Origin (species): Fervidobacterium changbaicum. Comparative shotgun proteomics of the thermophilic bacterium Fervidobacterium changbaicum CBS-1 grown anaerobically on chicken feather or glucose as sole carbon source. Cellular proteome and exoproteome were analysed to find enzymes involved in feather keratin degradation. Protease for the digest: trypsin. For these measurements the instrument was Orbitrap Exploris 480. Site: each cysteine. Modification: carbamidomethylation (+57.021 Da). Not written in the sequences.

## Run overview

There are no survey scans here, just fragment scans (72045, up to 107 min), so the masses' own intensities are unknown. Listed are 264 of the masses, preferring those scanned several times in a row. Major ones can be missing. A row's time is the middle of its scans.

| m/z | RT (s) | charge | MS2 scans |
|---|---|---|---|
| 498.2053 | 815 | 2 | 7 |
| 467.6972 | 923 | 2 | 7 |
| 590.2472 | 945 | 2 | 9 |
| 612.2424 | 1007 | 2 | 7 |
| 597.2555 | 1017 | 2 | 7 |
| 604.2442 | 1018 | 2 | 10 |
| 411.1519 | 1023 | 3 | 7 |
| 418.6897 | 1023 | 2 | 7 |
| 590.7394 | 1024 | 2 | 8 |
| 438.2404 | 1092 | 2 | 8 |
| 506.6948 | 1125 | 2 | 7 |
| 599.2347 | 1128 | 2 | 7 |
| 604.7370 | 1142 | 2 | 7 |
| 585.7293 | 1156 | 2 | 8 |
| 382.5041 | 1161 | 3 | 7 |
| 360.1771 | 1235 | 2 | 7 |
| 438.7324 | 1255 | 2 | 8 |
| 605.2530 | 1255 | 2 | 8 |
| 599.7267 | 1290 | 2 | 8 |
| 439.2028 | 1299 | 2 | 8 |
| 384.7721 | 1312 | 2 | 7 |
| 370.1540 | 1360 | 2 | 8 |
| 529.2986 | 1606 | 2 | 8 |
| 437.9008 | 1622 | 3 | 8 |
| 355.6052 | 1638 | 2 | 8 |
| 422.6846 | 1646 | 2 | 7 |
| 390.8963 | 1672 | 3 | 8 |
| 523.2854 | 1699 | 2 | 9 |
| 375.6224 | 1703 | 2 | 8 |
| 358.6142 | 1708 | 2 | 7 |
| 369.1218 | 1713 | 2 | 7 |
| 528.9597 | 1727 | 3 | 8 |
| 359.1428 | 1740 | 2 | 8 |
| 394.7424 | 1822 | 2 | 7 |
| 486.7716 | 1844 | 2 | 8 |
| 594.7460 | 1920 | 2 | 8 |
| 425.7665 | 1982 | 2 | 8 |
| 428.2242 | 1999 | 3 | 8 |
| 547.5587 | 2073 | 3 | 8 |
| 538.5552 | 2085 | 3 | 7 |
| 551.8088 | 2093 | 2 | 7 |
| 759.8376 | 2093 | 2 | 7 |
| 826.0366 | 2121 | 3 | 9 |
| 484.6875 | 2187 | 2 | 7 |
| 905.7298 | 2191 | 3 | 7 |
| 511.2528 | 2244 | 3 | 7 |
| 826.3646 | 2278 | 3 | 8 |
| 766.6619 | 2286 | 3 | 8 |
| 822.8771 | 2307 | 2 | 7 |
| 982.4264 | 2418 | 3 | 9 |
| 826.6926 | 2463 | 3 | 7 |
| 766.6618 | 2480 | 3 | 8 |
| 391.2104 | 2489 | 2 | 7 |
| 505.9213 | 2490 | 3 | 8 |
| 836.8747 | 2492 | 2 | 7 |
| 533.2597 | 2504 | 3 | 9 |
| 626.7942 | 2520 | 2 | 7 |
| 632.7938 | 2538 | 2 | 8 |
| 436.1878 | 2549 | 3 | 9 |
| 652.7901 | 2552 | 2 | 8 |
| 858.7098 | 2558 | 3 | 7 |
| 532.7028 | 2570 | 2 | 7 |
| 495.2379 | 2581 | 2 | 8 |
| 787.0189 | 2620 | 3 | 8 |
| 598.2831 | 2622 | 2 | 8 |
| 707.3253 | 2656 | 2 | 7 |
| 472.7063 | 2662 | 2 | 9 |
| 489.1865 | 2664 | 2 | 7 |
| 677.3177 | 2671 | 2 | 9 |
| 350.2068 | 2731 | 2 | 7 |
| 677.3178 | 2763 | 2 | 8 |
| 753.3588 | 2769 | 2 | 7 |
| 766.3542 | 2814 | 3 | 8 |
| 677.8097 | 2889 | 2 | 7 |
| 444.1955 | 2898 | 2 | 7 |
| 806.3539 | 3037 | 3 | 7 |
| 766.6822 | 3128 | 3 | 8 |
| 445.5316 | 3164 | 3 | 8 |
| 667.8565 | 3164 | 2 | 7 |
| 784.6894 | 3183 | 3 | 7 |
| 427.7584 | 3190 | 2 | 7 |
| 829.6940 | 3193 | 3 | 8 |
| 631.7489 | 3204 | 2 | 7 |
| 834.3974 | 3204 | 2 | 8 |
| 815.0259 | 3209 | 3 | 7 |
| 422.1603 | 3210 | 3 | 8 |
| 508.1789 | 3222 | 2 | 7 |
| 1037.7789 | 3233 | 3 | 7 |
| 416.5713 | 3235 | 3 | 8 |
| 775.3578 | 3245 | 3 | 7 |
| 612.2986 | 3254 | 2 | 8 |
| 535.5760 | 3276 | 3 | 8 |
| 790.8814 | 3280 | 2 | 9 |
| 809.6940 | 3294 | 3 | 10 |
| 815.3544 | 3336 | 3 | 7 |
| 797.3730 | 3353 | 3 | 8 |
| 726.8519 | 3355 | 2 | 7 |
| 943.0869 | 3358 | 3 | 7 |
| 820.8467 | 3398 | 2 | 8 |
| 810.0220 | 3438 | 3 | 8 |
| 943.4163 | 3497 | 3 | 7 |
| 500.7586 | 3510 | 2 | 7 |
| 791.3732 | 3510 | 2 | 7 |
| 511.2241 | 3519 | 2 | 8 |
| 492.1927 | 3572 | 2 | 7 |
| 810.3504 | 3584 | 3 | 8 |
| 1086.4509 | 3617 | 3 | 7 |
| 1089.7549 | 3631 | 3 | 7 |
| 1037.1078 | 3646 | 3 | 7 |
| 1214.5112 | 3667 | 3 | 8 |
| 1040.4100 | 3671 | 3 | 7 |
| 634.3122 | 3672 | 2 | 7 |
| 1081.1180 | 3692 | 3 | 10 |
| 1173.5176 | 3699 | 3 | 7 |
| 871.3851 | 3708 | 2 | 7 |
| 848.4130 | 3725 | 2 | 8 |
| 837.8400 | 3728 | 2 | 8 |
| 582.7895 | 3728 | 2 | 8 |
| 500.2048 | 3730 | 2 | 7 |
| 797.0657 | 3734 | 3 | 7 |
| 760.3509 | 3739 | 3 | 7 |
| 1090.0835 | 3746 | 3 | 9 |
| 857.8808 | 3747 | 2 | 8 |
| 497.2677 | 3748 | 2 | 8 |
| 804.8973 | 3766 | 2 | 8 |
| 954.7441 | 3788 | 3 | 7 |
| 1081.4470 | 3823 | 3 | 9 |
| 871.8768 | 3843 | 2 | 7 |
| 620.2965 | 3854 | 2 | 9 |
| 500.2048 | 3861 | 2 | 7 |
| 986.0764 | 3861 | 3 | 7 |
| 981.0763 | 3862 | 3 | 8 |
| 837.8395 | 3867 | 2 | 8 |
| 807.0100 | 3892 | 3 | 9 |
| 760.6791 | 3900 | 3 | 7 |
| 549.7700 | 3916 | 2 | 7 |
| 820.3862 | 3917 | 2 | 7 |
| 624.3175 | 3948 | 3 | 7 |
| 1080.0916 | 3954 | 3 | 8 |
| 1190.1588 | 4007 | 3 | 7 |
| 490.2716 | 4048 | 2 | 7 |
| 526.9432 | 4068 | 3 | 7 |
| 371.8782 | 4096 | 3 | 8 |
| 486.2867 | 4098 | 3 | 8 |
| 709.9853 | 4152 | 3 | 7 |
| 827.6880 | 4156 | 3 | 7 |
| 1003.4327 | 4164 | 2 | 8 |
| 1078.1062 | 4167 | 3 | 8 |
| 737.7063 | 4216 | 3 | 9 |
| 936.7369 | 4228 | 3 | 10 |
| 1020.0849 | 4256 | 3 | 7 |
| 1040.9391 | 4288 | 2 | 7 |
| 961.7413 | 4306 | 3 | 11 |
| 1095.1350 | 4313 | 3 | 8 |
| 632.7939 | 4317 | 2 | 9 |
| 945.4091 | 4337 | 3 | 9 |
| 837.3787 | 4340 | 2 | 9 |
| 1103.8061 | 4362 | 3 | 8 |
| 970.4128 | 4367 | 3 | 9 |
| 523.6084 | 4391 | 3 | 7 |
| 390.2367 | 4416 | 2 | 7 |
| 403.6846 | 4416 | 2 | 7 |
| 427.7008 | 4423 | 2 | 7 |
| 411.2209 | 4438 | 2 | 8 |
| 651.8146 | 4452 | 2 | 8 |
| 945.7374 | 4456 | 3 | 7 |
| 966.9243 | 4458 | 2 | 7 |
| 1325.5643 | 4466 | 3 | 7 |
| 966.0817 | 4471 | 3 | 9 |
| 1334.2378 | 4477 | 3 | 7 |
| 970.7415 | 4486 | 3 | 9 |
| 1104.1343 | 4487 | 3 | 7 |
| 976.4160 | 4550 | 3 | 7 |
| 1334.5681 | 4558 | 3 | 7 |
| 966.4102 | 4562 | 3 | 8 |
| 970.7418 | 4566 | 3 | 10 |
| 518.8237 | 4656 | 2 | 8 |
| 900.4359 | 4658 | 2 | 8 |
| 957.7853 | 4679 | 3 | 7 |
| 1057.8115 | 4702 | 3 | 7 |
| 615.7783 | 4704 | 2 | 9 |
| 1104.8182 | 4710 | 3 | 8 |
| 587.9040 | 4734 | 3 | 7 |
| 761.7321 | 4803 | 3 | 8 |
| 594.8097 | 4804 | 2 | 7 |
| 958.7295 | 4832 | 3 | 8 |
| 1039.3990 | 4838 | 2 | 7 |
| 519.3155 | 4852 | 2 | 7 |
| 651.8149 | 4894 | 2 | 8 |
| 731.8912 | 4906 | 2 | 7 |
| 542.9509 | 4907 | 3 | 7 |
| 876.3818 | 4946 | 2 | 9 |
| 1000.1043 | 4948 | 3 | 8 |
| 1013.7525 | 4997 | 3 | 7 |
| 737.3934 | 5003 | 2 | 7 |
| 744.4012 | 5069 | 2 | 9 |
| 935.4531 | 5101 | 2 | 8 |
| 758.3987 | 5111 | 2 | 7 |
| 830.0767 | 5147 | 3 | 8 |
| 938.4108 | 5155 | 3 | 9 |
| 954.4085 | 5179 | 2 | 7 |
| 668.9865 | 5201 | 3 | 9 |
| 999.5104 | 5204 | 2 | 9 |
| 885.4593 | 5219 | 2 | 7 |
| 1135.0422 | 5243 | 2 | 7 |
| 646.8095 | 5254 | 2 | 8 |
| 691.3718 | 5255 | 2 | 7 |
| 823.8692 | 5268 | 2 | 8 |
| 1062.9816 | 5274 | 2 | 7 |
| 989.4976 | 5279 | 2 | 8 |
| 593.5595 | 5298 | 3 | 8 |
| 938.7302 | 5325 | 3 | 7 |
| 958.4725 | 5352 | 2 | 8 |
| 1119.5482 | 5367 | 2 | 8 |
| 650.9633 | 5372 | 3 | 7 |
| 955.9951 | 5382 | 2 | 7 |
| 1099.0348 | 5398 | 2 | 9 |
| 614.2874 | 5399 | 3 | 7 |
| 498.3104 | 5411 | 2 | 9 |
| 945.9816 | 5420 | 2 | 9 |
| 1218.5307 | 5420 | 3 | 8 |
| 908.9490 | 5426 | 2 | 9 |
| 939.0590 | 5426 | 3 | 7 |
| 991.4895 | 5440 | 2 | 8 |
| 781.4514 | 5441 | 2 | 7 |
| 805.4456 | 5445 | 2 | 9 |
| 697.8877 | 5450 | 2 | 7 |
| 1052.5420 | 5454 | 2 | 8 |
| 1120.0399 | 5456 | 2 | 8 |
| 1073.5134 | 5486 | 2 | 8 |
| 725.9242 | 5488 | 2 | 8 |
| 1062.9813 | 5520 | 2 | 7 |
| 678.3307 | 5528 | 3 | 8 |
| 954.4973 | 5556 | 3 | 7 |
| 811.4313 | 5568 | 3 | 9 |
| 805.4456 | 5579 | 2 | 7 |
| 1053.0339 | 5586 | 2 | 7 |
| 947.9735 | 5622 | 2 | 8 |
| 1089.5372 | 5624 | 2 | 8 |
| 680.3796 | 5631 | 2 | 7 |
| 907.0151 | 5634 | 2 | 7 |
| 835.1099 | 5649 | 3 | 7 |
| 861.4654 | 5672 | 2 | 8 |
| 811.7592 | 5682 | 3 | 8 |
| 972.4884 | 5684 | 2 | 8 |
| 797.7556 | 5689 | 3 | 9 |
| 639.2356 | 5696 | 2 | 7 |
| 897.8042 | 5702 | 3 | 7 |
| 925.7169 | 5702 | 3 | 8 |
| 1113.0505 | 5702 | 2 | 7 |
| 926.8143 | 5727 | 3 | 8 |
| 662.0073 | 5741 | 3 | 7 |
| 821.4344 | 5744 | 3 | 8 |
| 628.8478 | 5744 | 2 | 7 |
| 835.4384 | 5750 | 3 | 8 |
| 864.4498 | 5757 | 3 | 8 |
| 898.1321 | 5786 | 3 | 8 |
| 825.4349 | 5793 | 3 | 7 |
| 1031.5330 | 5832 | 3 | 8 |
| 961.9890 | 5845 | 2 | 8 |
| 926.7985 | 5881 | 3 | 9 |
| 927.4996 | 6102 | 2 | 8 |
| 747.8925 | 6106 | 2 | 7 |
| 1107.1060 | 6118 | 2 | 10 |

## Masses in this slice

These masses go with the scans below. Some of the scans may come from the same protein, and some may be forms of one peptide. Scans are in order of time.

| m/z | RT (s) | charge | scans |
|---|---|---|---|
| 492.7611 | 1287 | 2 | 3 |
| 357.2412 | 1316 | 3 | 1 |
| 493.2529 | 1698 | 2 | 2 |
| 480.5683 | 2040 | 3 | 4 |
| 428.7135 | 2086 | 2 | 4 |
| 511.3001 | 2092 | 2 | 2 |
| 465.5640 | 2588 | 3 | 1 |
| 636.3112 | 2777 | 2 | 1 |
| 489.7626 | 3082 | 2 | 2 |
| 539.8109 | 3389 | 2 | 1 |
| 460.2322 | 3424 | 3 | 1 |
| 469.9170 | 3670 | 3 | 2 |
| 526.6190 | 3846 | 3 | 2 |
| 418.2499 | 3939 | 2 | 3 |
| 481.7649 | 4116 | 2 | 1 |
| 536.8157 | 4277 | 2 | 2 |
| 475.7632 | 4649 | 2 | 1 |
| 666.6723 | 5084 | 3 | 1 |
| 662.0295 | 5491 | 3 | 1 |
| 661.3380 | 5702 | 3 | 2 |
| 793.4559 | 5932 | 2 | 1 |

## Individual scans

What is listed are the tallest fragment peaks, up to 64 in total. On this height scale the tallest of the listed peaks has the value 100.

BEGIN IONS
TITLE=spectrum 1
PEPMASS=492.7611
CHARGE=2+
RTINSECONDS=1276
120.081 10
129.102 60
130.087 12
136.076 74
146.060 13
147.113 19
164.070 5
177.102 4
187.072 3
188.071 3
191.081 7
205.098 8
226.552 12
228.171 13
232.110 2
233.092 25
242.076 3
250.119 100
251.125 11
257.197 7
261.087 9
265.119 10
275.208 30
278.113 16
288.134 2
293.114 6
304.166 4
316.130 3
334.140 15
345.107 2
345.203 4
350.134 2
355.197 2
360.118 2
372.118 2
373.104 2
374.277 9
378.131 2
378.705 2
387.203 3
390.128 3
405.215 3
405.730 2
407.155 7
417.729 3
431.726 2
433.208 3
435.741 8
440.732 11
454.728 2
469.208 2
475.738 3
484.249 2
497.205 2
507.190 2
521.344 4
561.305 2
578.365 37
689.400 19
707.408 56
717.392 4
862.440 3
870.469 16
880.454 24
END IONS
Peptide call: NYEGFVKK - confident, 99%
Annotated peaks:
- a2+, 250.119
- immonium Y, 136.076
- y1-H2O+, 129.102
- y6+, 707.408
- y5+, 578.365
- y2+, 275.208
- y6-H2O+, 689.400
- y1+, 147.113
- y7+, 870.469
- b2+, 278.113
- internal-EGF, 334.140
- internal-VK, 228.171
- y1-NH3+, 130.087
- immonium F, 120.081
- internal-YE-CO, 265.119
- b2-NH3+, 261.087
- y3+, 374.277
- internal-GF, 205.098
- y7++, 435.741
- b3+, 407.155
- y2-H2O+, 257.197
- internal-YE, 293.114
- y4+, 521.344
- internal-GFV, 304.166
- y6-H2O++, 345.203
- internal-GF-CO, 177.102
- internal-EGFV, 433.208
- internal-EG, 187.072
- b3-NH3+, 390.128
- internal-EGF-H2O, 316.130
- parent-NH3++, 484.249
- internal-YEG, 350.134
- internal-YEGF, 497.205

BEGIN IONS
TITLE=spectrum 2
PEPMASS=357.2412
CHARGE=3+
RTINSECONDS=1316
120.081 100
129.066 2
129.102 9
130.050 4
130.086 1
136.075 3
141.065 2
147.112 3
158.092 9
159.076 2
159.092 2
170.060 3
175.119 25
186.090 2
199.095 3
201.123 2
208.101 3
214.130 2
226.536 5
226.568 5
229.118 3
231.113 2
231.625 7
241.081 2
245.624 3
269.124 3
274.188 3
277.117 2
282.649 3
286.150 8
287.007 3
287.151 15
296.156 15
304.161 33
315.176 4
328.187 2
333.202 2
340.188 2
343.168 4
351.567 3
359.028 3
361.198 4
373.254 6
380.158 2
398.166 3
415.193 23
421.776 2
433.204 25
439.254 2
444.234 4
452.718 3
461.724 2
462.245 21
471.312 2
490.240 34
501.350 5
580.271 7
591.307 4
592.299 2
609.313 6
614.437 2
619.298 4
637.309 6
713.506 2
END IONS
Peptide call: KVEVIKVVR - probable, 90%
Annotated peaks:
- y1+, 175.119
- y1-NH3+, 158.092
- y3+, 373.254
- y4+, 501.350
- parent-NH3+++, 351.567
- y2+, 274.188
- b4-NH3+, 439.254
- b3-NH3+, 340.188
- y8++, 471.312
- y6+, 713.506
- y7++, 421.776
- y5+, 614.437
Another precursor seems to contribute: FRGEFEER (3+, m/z 357.17): y2+ 304.161, b3+ 361.198, y3+ 433.204, b4+ 490.240, y4+ 580.271, b5+ 637.309

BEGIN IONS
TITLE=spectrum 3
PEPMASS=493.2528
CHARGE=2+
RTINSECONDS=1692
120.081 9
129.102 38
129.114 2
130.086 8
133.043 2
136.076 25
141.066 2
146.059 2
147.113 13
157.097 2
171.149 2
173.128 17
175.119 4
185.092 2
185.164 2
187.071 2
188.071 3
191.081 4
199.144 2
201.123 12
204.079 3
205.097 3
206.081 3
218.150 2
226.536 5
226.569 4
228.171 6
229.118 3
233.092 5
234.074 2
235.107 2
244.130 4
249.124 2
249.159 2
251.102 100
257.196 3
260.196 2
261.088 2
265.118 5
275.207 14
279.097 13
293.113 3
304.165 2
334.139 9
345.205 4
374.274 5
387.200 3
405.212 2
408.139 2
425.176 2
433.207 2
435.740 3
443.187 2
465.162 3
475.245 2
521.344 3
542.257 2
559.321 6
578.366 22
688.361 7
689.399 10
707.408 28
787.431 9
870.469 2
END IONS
Against scan 1, this peptide measures about 0.98 Da heavier. Shared peaks include that scan's y1+, y2+, y3+, y4+, y5+, y6+, y7+ and y7++. Shifted by that mass: that scan's b2+ to 279.097, b3+ to 408.139.
Peptide call: N(deam)YEGFVKK - confident, 99%
Annotated peaks:
- a2+, 251.102
- y1-H2O+, 129.102
- y6+, 707.408
- immonium Y, 136.076
- y5+, 578.366
- y2+, 275.207
- b2+, 279.097
- y1+, 147.113
- y6-H2O+, 689.399
- internal-EGF, 334.139
- immonium F, 120.081
- y1-NH3+, 130.086
- internal-VK, 228.171
- y3+, 374.274
- internal-YE-CO, 265.118
- y6-H2O++, 345.205
- y2-H2O+, 257.196
- y7++, 435.740
- y4+, 521.344
- internal-YE, 293.113
- internal-GF, 205.097
- b4+, 465.162
- internal-EG, 187.071
- b3+, 408.139
- b2-H2O+, 261.088
- internal-GFV, 304.165
- internal-EGFV, 433.207
- y7+, 870.469

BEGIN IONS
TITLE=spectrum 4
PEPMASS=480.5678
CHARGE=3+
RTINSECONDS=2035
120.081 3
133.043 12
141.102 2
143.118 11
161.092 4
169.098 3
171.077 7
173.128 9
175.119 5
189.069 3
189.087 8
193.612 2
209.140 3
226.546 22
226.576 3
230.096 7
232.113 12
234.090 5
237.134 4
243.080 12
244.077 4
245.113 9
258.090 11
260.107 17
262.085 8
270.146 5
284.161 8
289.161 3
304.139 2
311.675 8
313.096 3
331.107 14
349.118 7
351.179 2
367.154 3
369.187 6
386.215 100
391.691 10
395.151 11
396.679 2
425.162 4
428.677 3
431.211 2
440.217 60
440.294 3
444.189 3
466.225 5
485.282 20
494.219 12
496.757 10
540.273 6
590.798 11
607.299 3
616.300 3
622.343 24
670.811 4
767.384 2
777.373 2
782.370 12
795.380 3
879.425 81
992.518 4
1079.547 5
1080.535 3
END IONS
Peptide call: VCTSLPCHVPGGR - confident, 99%
Annotated peaks:
- y4+, 386.215
- y8+, 879.425
- y8++, 440.217
- y6+, 622.343
- y5+, 485.282
- b2+, 260.107
- internal-CTS-H2O, 331.107
- y7+, 782.370
- a2+, 232.113
- immonium C(cam), 133.043
- internal-PCHV, 494.219
- internal-PC, 258.090
- y11++, 590.798
- internal-PCH, 395.151
- y9++, 496.757
- y7++, 391.691
- internal-TS, 189.087
- y6++, 311.675
- internal-CT, 262.085
- internal-TS-H2O, 171.077
- internal-CTS, 349.118
- internal-PC-CO, 230.096
- y10++, 540.273
- y4-NH3+, 369.187
- y10+, 1079.547
- y1+, 175.119
- internal-CT-CO, 234.090
- y12++, 670.811
- internal-HV, 237.134
- y9+, 992.518
- internal-CT-H2O, 244.077
- internal-TS-CO, 161.092
- internal-HV-CO, 209.140
- y3+, 289.161
- y4++, 193.612

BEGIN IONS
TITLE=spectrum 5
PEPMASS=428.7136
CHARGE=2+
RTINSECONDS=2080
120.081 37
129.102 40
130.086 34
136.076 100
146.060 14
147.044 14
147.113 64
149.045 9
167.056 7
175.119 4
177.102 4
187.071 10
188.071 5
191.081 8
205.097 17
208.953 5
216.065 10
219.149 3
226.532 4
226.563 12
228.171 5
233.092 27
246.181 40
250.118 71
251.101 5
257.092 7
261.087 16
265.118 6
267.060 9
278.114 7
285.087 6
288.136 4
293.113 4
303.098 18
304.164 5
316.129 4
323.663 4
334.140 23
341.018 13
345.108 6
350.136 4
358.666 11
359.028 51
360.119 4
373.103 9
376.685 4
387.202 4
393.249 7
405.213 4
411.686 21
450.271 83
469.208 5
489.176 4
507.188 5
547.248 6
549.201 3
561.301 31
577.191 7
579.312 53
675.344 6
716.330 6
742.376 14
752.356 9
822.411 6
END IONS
Against scan 1, the neutral mass is about 128.10 Da lighter. Recurring here: scan 1's b2+ and y1+. Shifted by that mass: scan 1's y3+ to 246.181 (y2+ here), y4+ to 393.249 (y3+ here), y5+ to 450.271 (y4+ here), y6+ to 579.312 (y5+ here), y7+ to 742.376 (y6+ here).
Peptide call: NYEGFVK - confident, 99%
Annotated peaks:
- immonium Y, 136.076
- y4+, 450.271
- a2+, 250.118
- y1+, 147.113
- y5+, 579.312
- y1-H2O+, 129.102
- y2+, 246.181
- immonium F, 120.081
- y1-NH3+, 130.086
- y5-H2O+, 561.301
- internal-EGF, 334.140
- internal-GF, 205.097
- b2-NH3+, 261.087
- y6+, 742.376
- internal-EG, 187.071
- b2+, 278.114
- y3+, 393.249
- internal-YE-CO, 265.118
- y2-H2O+, 228.171
- internal-GFV, 304.164
- internal-GF-CO, 177.102
- internal-EGF-H2O, 316.129
- internal-YE, 293.113
Another precursor seems to contribute: YGELFKENER (3+, m/z 428.88): y1+ 175.119, b3+ 350.136, y4+ 547.248, y5+ 675.344, y6+ 822.411

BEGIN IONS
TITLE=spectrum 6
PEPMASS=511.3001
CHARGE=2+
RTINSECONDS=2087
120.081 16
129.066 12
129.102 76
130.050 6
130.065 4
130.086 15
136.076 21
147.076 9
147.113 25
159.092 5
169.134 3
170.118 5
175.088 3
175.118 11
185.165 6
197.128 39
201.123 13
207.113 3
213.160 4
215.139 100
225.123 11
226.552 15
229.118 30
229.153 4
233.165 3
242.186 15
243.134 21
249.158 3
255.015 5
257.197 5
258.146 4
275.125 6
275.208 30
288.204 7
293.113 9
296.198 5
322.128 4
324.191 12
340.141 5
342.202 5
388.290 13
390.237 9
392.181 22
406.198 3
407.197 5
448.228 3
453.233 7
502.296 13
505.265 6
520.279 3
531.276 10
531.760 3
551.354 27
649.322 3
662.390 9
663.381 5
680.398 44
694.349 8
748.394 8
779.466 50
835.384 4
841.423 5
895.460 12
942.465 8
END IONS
Peptide call: EIVEYLKK - confident, 99%
Annotated peaks:
- a2+, 215.139
- y1-H2O+, 129.102
- y6+, 779.466
- y5+, 680.398
- internal-VE, 229.118
- y2+, 275.208
- y4+, 551.354
- y1+, 147.113
- internal-VEY, 392.181
- b2+, 243.134
- immonium Y, 136.076
- internal-LK, 242.186
- y1-NH3+, 130.086
- y3+, 388.290
- internal-VE-CO, 201.123
- parent-H2O++, 502.296
- b3-H2O+, 324.191
- b2-H2O+, 225.123
- y6++, 390.237
- y5-H2O+, 662.390
- internal-EY, 293.113
- b4-H2O+, 453.233
- internal-IV-CO, 185.165
- internal-IVEY, 505.265
- b3+, 342.202
- y2-H2O+, 257.197
- internal-IV, 213.160
- internal-EYL, 406.198

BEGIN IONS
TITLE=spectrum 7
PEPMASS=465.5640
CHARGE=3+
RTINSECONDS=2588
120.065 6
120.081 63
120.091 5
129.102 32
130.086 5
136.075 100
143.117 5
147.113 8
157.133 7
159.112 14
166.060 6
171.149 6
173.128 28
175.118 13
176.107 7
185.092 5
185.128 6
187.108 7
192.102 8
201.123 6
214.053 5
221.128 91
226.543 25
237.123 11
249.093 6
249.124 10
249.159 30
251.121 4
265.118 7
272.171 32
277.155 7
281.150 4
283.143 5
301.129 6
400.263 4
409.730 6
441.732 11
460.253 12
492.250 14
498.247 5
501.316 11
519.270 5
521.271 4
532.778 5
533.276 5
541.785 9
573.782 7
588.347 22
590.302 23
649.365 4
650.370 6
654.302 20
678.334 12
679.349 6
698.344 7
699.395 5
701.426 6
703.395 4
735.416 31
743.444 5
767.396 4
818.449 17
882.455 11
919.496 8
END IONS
Peptide call: TFYTM(ox)FSTKPR - confident, 99%
Annotated peaks:
- immonium Y, 136.075
- a2+, 221.128
- immonium F, 120.081
- y2+, 272.171
- y6+, 735.416
- y5+, 588.347
- y7-CH4SO+, 818.449
- y8++, 492.250
- y1+, 175.118
- y8-CH4SO++, 460.253
- internal-YT-CO, 237.123
- y4+, 501.316
- y7++, 441.732
- y7+, 882.455
- b2+, 249.124
- y9-CH4SO++, 541.785
- y8-CH4SO+, 919.496
- internal-YT, 265.118
- y9++, 573.782
- y7-CH4SO++, 409.730
- y3+, 400.263

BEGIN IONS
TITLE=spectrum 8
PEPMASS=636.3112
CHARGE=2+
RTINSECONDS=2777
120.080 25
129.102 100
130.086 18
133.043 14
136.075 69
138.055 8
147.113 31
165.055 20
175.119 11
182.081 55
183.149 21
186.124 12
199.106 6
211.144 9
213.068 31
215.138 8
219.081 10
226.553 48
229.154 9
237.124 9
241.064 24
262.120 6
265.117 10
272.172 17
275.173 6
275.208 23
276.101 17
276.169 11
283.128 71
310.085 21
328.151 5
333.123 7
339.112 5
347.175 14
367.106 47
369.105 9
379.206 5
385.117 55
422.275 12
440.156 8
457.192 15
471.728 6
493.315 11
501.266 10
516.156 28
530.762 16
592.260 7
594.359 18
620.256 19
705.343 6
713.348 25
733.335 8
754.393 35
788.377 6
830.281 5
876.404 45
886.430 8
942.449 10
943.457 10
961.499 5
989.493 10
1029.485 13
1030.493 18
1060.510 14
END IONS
Peptide call: AGKPTEEYITY - likely, 80%
Annotated peaks:
- y2+, 283.128
- immonium Y, 136.075
- y1+, 182.081
- b8+, 876.404
- b7+, 713.348
- internal-PTEEY, 620.256
- internal-PTEE, 457.192
- y2-H2O+, 265.117
- b9+, 989.493
- internal-PTEEYI, 733.335
- a9+, 961.499
- internal-PTE, 328.151

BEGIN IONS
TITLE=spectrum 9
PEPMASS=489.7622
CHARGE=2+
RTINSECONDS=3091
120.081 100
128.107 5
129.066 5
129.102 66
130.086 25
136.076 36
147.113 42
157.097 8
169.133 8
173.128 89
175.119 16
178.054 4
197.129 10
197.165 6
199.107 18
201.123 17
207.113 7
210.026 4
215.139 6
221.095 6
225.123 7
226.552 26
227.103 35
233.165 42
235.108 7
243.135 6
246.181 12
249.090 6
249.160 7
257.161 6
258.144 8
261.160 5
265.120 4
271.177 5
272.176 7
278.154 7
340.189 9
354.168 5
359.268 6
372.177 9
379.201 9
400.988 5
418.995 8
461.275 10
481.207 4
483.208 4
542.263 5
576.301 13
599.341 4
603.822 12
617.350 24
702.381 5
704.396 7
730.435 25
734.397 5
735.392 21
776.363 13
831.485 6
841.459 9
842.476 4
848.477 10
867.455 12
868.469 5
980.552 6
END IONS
Peptide call: M(ox)TLEELVK - confident, 99%
Annotated peaks:
- y1-H2O+, 129.102
- y1+, 147.113
- y1-NH3+, 130.086
- y6+, 730.435
- y5+, 617.350
- y2+, 246.181
- y7+, 831.485
- a2+, 221.095
- y3+, 359.268
- b2+, 249.090
- y5-H2O+, 599.341

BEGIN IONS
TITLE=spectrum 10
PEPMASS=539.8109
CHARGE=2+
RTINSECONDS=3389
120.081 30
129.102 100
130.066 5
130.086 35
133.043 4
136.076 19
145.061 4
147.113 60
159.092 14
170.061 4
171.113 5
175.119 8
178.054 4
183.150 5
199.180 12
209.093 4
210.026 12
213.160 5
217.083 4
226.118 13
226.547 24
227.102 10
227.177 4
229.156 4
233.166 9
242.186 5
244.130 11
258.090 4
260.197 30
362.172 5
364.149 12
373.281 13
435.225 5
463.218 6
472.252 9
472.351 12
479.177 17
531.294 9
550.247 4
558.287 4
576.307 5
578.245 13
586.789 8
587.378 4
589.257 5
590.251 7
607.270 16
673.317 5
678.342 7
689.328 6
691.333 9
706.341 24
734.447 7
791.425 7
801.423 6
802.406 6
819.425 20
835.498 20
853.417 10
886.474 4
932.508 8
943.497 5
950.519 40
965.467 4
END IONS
Peptide call: KDTFDVLLK - confident, 99%
Annotated peaks:
- y1-H2O+, 129.102
- y1+, 147.113
- y8+, 950.519
- y1-NH3+, 130.086
- immonium F, 120.081
- y2+, 260.197
- b6+, 706.341
- b7+, 819.425
- y7+, 835.498
- internal-DTFD, 479.177
- b5+, 607.270
- y3+, 373.281
- b2-H2O+, 226.118
- internal-DTF, 364.149
- internal-LL-CO, 199.180
- y4+, 472.351
- b2+, 244.130
- b2-NH3+, 227.102
- parent-NH3++, 531.294
- b8+, 932.508
- y6+, 734.447
- b5-NH3+, 590.251
- a6+, 678.342
- b7-NH3+, 802.406
- b7-H2O+, 801.423
- internal-TFDV, 463.218
- internal-FDV, 362.172
- y2-H2O+, 242.186
- b5-H2O+, 589.257
- internal-VL, 213.160
- internal-DT, 217.083
- y5+, 587.378
- internal-LL, 227.177

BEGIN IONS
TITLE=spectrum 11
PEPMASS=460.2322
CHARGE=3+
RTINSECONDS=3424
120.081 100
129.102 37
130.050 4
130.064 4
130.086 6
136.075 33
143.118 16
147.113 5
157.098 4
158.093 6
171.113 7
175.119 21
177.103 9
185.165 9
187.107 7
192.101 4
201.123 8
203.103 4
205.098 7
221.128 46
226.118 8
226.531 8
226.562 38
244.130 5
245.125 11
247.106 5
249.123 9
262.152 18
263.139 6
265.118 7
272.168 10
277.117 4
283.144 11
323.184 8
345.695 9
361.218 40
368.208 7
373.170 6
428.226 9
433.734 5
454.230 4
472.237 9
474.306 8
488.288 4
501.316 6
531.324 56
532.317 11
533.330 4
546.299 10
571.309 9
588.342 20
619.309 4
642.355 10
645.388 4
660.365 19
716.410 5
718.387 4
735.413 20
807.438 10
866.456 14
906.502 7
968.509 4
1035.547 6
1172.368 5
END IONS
Against scan 7, this peptide measures about 16.00 Da lighter. Shared peaks include scan 7's b2+, y1+, y2+, y4+, y5+ and y6+. Moved by the same mass, divided by the ion's charge: that scan's y7+ to 866.456, y7++ to 433.734.
Peptide call: TFYTMFSTKPR - confident, 99%
Annotated peaks:
- immonium F, 120.081
- a2+, 221.128
- immonium Y, 136.075
- y1+, 175.119
- y6+, 735.413
- y5+, 588.342
- y7+, 866.456
- y2+, 272.168
- y5-NH3+, 571.309
- b2+, 249.123
- y6++, 368.208
- y4+, 501.316
- y1-NH3+, 158.093
- y7++, 433.734
- parent-H2O+++, 454.230
- y6-NH3+, 718.387

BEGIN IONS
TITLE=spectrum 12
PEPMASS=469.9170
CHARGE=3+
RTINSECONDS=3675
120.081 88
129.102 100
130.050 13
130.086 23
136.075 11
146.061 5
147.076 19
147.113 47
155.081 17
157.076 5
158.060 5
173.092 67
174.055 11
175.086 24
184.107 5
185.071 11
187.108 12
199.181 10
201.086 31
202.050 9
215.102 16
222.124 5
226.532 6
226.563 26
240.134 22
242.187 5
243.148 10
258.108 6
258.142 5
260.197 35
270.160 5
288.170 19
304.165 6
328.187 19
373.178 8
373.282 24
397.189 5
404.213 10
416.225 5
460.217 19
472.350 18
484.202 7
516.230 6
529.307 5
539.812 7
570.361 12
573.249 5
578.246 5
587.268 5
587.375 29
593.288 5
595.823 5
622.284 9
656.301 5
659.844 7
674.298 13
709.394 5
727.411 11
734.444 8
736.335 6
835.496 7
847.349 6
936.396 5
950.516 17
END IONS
Relative to scan 10, the neutral mass is about 329.12 Da heavier. The peaks in common include that scan's y1+, y2+, y3+, y4+, y5+, y6+, y7+ and y8+. Shifted by that mass: that scan's b2+ to 573.249 (b5+ here), b5+ to 936.396 (b8+ here).
Peptide call: AEEKDTFDVLLK - confident, 99%
Annotated peaks:
- y1-H2O+, 129.102
- immonium F, 120.081
- a2+, 173.092
- y1+, 147.113
- y2+, 260.197
- b2+, 201.086
- y5+, 587.375
- y3+, 373.282
- y1-NH3+, 130.086
- internal-EK-H2O, 240.134
- internal-DVL, 328.187
- y4+, 472.350
- y8+, 950.516
- internal-DV, 215.102
- b6+, 674.298
- internal-DV-CO, 187.108
- y6+, 734.444
- y9++, 539.812
- y7+, 835.496
- y11-H2O++, 659.844
- internal-EK, 258.142
- b8+, 936.396
- b5+, 573.249
- y10-NH3++, 595.823
- y2-H2O+, 242.187

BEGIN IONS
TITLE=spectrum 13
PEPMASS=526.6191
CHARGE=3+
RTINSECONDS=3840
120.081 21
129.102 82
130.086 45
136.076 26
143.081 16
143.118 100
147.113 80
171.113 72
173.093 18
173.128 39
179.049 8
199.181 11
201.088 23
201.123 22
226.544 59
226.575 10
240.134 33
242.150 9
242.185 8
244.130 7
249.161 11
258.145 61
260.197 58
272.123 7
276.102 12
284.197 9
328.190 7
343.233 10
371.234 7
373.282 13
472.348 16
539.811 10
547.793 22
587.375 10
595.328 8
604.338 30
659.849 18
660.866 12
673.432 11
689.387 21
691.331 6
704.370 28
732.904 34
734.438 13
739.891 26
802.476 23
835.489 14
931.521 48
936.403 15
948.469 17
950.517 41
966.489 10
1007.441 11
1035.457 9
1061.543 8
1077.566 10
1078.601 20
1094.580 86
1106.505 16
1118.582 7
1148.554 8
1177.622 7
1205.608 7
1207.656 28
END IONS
Compared with scan 12, the neutral mass is about 170.11 Da heavier. Recurring here: scan 12's y2+, y3+, y4+, y5+, y6+, y7+, y8+ and y9++. Moved by the same mass: that scan's b8+ to 1106.505 (b10+ here).
Peptide call: VAAEEKDTFDVLLK - confident, 99%
Annotated peaks:
- a2+, 143.118
- y1-H2O+, 129.102
- y1+, 147.113
- b2+, 171.113
- internal-EK, 258.145
- y2+, 260.197
- y1-NH3+, 130.086
- y8+, 950.517
- internal-EK-H2O, 240.134
- y10++, 604.338
- y12++, 704.370
- y10+, 1207.656
- y13++, 739.891
- internal-AE, 201.088
- immonium F, 120.081
- y11-H2O++, 659.849
- internal-AE-CO, 173.093
- y4+, 472.348
- internal-AA, 143.081
- b10+, 1106.505
- y7+, 835.489
- y3+, 373.282
- y6+, 734.438
- y5+, 587.375
- y9++, 539.811
- b3+, 242.150
- y2-H2O+, 242.185
- y10-H2O++, 595.328
- internal-KD, 244.130
- internal-AAE, 272.123

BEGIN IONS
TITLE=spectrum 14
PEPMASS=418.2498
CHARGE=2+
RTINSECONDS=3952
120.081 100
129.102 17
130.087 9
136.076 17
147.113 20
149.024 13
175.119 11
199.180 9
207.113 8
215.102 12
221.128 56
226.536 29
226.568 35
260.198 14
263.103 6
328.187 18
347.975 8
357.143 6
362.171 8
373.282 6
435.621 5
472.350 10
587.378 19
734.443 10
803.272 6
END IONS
Compared with scan 10, the neutral mass is about 243.12 Da lighter. Recurring here: that scan's y1+, y2+, y3+, y4+, y5+ and y6+.
Peptide call: TFDVLLK - confident, 99%
Annotated peaks:
- immonium F, 120.081
- a2+, 221.128
- y1+, 147.113
- y5+, 587.378
- internal-DVL, 328.187
- y1-H2O+, 129.102
- y2+, 260.198
- internal-DV, 215.102
- y4+, 472.350
- y6+, 734.443
- y1-NH3+, 130.087
- internal-FDV, 362.171
- y3+, 373.282
- internal-FD, 263.103

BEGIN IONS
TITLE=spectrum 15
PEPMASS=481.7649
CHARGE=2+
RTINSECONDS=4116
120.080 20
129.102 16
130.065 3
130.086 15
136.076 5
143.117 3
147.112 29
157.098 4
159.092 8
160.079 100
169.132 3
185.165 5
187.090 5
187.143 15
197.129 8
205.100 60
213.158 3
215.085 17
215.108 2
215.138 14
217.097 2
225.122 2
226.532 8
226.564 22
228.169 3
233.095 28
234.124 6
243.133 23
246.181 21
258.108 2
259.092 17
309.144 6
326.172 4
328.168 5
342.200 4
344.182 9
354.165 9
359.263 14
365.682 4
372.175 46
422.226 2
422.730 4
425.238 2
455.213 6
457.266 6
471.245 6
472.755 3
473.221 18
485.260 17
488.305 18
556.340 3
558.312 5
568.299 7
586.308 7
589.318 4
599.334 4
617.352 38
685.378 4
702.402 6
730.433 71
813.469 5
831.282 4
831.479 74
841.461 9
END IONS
Compared with scan 9, the neutral mass is about 15.99 Da lighter. Recurring here: that scan's y1+, y2+, y3+, y5+, y6+ and y7+. Shifted by that mass: that scan's b2+ to 233.095.
Peptide call: MTLEELVK - confident, 99%
Annotated peaks:
- y7+, 831.479
- y6+, 730.433
- a2+, 205.100
- internal-LEE, 372.175
- y5+, 617.352
- y1+, 147.112
- b2+, 233.095
- internal-LE, 243.133
- y2+, 246.181
- y4+, 488.305
- internal-TLEE, 473.221
- internal-EE, 259.092
- b2-H2O+, 215.085
- internal-LEEL, 485.260
- y1-H2O+, 129.102
- internal-TL-CO, 187.143
- y1-NH3+, 130.086
- y3+, 359.263
- internal-TL, 215.138
- internal-LEE-H2O, 354.165
- internal-TLE, 344.182
- internal-TL-H2O, 197.129
- internal-EELV, 471.245
- internal-LV-CO, 185.165
- y7-H2O+, 813.469
- b3-H2O+, 328.168
- internal-ELV, 342.200
- y5-H2O+, 599.334
- internal-TLE-H2O, 326.172
- parent-H2O++, 472.755
- y2-H2O+, 228.169
- internal-LV, 213.158
- internal-LE-H2O, 225.122

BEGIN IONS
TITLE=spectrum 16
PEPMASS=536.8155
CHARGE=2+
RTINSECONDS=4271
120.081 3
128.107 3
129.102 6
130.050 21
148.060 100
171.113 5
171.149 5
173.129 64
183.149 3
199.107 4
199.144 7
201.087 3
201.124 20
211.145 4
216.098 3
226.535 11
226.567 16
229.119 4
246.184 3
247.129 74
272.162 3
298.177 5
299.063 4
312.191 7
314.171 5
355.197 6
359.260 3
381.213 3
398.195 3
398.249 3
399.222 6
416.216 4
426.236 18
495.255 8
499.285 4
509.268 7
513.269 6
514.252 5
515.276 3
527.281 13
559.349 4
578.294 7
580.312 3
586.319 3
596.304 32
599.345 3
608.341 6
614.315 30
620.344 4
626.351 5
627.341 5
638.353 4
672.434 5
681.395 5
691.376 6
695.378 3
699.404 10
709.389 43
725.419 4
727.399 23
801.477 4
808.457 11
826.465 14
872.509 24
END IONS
Peptide call: TVAELAELVK - likely, 75%
Annotated peaks:
- a2+, 173.129
- y8+, 872.509
- b2+, 201.124
- y1-H2O+, 129.102
- y6+, 672.434
- y7+, 801.477
- y5+, 559.349
- y3+, 359.260
- y2+, 246.184
- b3+, 272.162

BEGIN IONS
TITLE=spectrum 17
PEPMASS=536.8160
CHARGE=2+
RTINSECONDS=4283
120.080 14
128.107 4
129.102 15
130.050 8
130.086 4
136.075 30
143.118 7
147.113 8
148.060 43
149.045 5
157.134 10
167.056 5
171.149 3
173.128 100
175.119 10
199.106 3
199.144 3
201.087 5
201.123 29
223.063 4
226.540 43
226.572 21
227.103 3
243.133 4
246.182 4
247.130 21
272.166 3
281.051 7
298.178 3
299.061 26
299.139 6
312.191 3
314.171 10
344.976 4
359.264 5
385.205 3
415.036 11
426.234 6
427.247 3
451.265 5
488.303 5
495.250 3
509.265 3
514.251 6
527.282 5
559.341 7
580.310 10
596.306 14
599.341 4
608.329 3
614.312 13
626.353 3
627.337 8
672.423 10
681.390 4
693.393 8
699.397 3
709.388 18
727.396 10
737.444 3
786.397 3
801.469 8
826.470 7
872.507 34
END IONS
Peptide call: TVAELAELVK - confident, 99%
Annotated peaks:
- a2+, 173.128
- y8+, 872.507
- b2+, 201.123
- y1-H2O+, 129.102
- internal-AEL, 314.171
- y6+, 672.423
- y7+, 801.469
- y1+, 147.113
- y5+, 559.341
- y4+, 488.303
- y3+, 359.264
- y1-NH3+, 130.086
- y2+, 246.182
- internal-AELA, 385.205

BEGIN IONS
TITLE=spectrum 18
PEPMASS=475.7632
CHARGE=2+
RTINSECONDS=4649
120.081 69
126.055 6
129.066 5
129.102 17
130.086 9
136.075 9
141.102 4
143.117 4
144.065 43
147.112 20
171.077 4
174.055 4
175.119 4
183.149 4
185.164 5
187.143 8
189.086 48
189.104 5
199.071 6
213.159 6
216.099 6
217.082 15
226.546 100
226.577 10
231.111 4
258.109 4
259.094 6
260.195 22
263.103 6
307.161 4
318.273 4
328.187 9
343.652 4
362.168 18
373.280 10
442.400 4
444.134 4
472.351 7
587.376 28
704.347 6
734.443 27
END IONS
Against scan 14, this peptide measures about 115.03 Da heavier. Shared peaks include scan 14's y1+, y2+, y3+, y4+, y5+ and y6+.
Peptide call: DTFDVLLK - confident, 99%
Annotated peaks:
- immonium F, 120.081
- a2+, 189.086
- y5+, 587.376
- y6+, 734.443
- y2+, 260.195
- y1+, 147.112
- internal-FDV, 362.168
- y1-H2O+, 129.102
- b2+, 217.082
- y3+, 373.280
- internal-DVL, 328.187
- y1-NH3+, 130.086
- y4+, 472.351
- internal-FD, 263.103
- b2-H2O+, 199.071
- internal-VL, 213.159
- internal-VL-CO, 185.164

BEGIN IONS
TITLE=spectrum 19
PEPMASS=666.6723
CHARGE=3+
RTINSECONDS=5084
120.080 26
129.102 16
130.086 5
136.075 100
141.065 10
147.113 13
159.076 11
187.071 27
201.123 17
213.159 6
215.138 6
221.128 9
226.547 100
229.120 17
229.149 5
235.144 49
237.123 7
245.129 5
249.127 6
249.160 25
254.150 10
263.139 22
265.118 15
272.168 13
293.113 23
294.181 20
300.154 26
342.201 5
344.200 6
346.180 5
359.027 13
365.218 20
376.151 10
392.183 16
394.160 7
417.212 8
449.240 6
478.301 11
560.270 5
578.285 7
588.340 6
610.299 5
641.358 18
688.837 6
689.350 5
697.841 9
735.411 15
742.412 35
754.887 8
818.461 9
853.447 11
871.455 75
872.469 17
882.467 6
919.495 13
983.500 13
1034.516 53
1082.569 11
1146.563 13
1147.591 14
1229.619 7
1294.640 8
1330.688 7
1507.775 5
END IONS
Relative to scan 7, the neutral mass is about 603.32 Da heavier. Shared peaks include scan 7's y2+, y5+, y6+ and y7+.
Peptide call: VYEVLTFYTM(ox)FSTKPR - confident, 99%
Annotated peaks:
- immonium Y, 136.075
- a2+, 235.144
- immonium F, 120.080
- b2+, 263.139
- b3+, 392.183
- y6+, 735.411
- y8-CH4SO+, 919.495
- y9+, 1146.563
- y2+, 272.168
- y8+, 983.500
- y9-CH4SO+, 1082.569
- y11++, 697.841
- y11-CH4SO+, 1330.688
- y5+, 588.340
- y11-H2O++, 688.837
- y7+, 882.467
- b2-H2O+, 245.129
- y12+, 1507.775
- internal-EVL, 342.201
Another precursor seems to contribute: ADLYETYLAFK (2+, m/z 667.34): y1+ 147.113, b2+ 187.071, y2+ 294.181, b3+ 300.154, y3+ 365.218, y4+ 478.301, y6+ 742.412, y7+ 871.455, y8+ 1034.516

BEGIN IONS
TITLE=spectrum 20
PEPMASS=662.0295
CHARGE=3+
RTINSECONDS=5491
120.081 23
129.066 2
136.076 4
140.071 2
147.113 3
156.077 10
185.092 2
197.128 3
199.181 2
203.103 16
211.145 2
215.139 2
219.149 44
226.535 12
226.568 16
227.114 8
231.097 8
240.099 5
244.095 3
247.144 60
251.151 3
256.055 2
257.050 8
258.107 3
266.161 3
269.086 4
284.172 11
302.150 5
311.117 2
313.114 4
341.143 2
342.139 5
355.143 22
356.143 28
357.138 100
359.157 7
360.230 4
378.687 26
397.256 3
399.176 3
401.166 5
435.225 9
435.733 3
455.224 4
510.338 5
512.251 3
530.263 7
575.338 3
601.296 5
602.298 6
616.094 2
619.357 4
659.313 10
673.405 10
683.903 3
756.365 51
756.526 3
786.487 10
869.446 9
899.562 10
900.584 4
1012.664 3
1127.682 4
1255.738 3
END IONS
Peptide call: TEQLEQQDILIYLLHK - confident, 99%
Annotated peaks:
- a2+, 203.103
- y2+, 284.172
- y7+, 899.562
- y5+, 673.405
- y6+, 786.487
- b2+, 231.097
- b3+, 359.157
- y4+, 510.338
- y9+, 1127.682
- immonium Y, 136.076
- y8+, 1012.664
- y2-H2O+, 266.161
- y3+, 397.256
- y1+, 147.113
- y10+, 1255.738
- b3-H2O+, 341.143

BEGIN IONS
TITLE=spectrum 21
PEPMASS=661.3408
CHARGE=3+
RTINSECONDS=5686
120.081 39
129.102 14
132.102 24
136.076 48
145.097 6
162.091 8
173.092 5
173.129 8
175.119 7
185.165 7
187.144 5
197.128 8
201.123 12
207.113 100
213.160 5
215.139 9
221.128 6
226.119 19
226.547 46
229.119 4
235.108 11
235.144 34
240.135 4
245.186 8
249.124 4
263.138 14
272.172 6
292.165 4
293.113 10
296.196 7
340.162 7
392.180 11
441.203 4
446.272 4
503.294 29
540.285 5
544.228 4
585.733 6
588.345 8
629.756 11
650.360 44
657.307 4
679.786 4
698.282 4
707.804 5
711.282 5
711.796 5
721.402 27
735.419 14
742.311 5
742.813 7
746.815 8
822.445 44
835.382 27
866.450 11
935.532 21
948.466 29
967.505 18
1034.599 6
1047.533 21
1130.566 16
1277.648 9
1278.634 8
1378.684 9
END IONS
Against scan 19, the neutral mass is about 15.99 Da lighter. Recurring here: that scan's b2+, b3+, y2+, y5+ and y6+. Moved by the same mass: scan 19's y8+ to 967.505, y9+ to 1130.566.
Peptide call: VYEVLTFYTMFSTKPR - confident, 99%
Annotated peaks:
- immonium Y, 136.076
- immonium F, 120.081
- a2+, 235.144
- y8+, 967.505
- y9+, 1130.566
- b2+, 263.138
- y6+, 735.419
- y7+, 866.450
- b3+, 392.180
- y10+, 1277.648
- y11+, 1378.684
- y5+, 588.345
- y1+, 175.119
- y2+, 272.172

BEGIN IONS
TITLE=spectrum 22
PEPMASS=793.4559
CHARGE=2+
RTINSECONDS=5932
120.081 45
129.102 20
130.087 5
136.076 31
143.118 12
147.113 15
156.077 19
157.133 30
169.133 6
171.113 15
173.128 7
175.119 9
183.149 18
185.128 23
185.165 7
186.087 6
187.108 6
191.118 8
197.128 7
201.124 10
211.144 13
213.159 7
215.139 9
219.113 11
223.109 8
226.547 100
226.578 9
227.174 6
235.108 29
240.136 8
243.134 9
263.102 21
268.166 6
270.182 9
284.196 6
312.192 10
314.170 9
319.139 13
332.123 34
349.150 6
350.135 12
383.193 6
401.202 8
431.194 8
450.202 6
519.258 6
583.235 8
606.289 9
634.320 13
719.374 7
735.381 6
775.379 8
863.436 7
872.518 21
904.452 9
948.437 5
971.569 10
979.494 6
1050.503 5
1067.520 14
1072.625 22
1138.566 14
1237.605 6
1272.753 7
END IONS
Compared with scan 17, the neutral mass is about 513.28 Da heavier. The peaks in common include that scan's y1+ and y8+. Moved by the same mass: that scan's y5+ to 1072.625 (y10+ here).
Peptide call: AIESLTVAELAELVK - confident, 99%
Annotated peaks:
- a2+, 157.133
- b2+, 185.128
- y10+, 1072.625
- y8+, 872.518
- y1-H2O+, 129.102
- y1+, 147.113
- y9+, 971.569
- b3+, 314.170
- b4+, 401.202
- y12+, 1272.753
- b4-H2O+, 383.193
- y1-NH3+, 130.087

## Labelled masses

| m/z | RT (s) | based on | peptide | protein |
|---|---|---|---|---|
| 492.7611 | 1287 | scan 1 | NYEGFVKK | secY |
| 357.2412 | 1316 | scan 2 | KVEVIKVVR | rplL |
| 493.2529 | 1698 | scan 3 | N(deam)YEGFVKK | secY |
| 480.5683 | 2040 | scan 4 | VCTSLPCHVPGGR | NAD(P)H-dependent oxidoreductase subunit E (A0ABX5QUL9) |
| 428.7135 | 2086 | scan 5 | NYEGFVK | secY |
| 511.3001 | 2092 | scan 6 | EIVEYLKK | NAD(P)H-dependent oxidoreductase subunit E (A0ABX5QUL9) |
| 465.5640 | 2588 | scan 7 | TFYTM(ox)FSTKPR | NAD(P)H-dependent oxidoreductase subunit E (A0ABX5QUL9) |
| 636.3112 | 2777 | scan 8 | AGKPTEEYITY (uncertain) | secY, if the peptide is right |
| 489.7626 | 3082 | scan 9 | M(ox)TLEELVK | rplL |
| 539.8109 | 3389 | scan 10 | KDTFDVLLK | rplL |
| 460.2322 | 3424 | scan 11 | TFYTMFSTKPR | NAD(P)H-dependent oxidoreductase subunit E (A0ABX5QUL9) |
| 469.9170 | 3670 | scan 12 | AEEKDTFDVLLK | rplL |
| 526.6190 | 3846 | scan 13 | VAAEEKDTFDVLLK | rplL |
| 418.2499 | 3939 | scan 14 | TFDVLLK | rplL |
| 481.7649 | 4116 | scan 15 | MTLEELVK | rplL |
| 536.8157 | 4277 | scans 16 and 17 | TVAELAELVK | rplL |
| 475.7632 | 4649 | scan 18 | DTFDVLLK | rplL |
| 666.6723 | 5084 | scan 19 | VYEVLTFYTM(ox)FSTKPR | NAD(P)H-dependent oxidoreductase subunit E (A0ABX5QUL9) |
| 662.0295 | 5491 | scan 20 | TEQLEQQDILIYLLHK | NAD(P)H-dependent oxidoreductase subunit E (A0ABX5QUL9) |
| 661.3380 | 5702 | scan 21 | VYEVLTFYTMFSTKPR | NAD(P)H-dependent oxidoreductase subunit E (A0ABX5QUL9) |
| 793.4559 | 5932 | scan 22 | AIESLTVAELAELVK | rplL |

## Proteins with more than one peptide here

- Scans 1, 3 and 5: 2 peptides of Protein translocase subunit SecY (secY, A0ABX5QRV1). These scans cover residues 414-421 of its 428 residues. Scan 8 may belong here too.
- Scans 2, 9, 10, 12, 13, 14, 15, 17, 18 and 22: 9 peptides of Large ribosomal subunit protein bL12 (rplL, A0ABX5QTP8). These scans cover residues 1-23, 52-65 and 71-79 of its 129 residues. Scan 16 may belong here too.
- Scans 4, 6, 7, 11, 19, 20 and 21: 5 peptides of NAD(P)H-dependent oxidoreductase subunit E (CBS1_03030, A0ABX5QUL9). These scans cover residues 15-30, 59-74 and 81-101 of its 161 residues.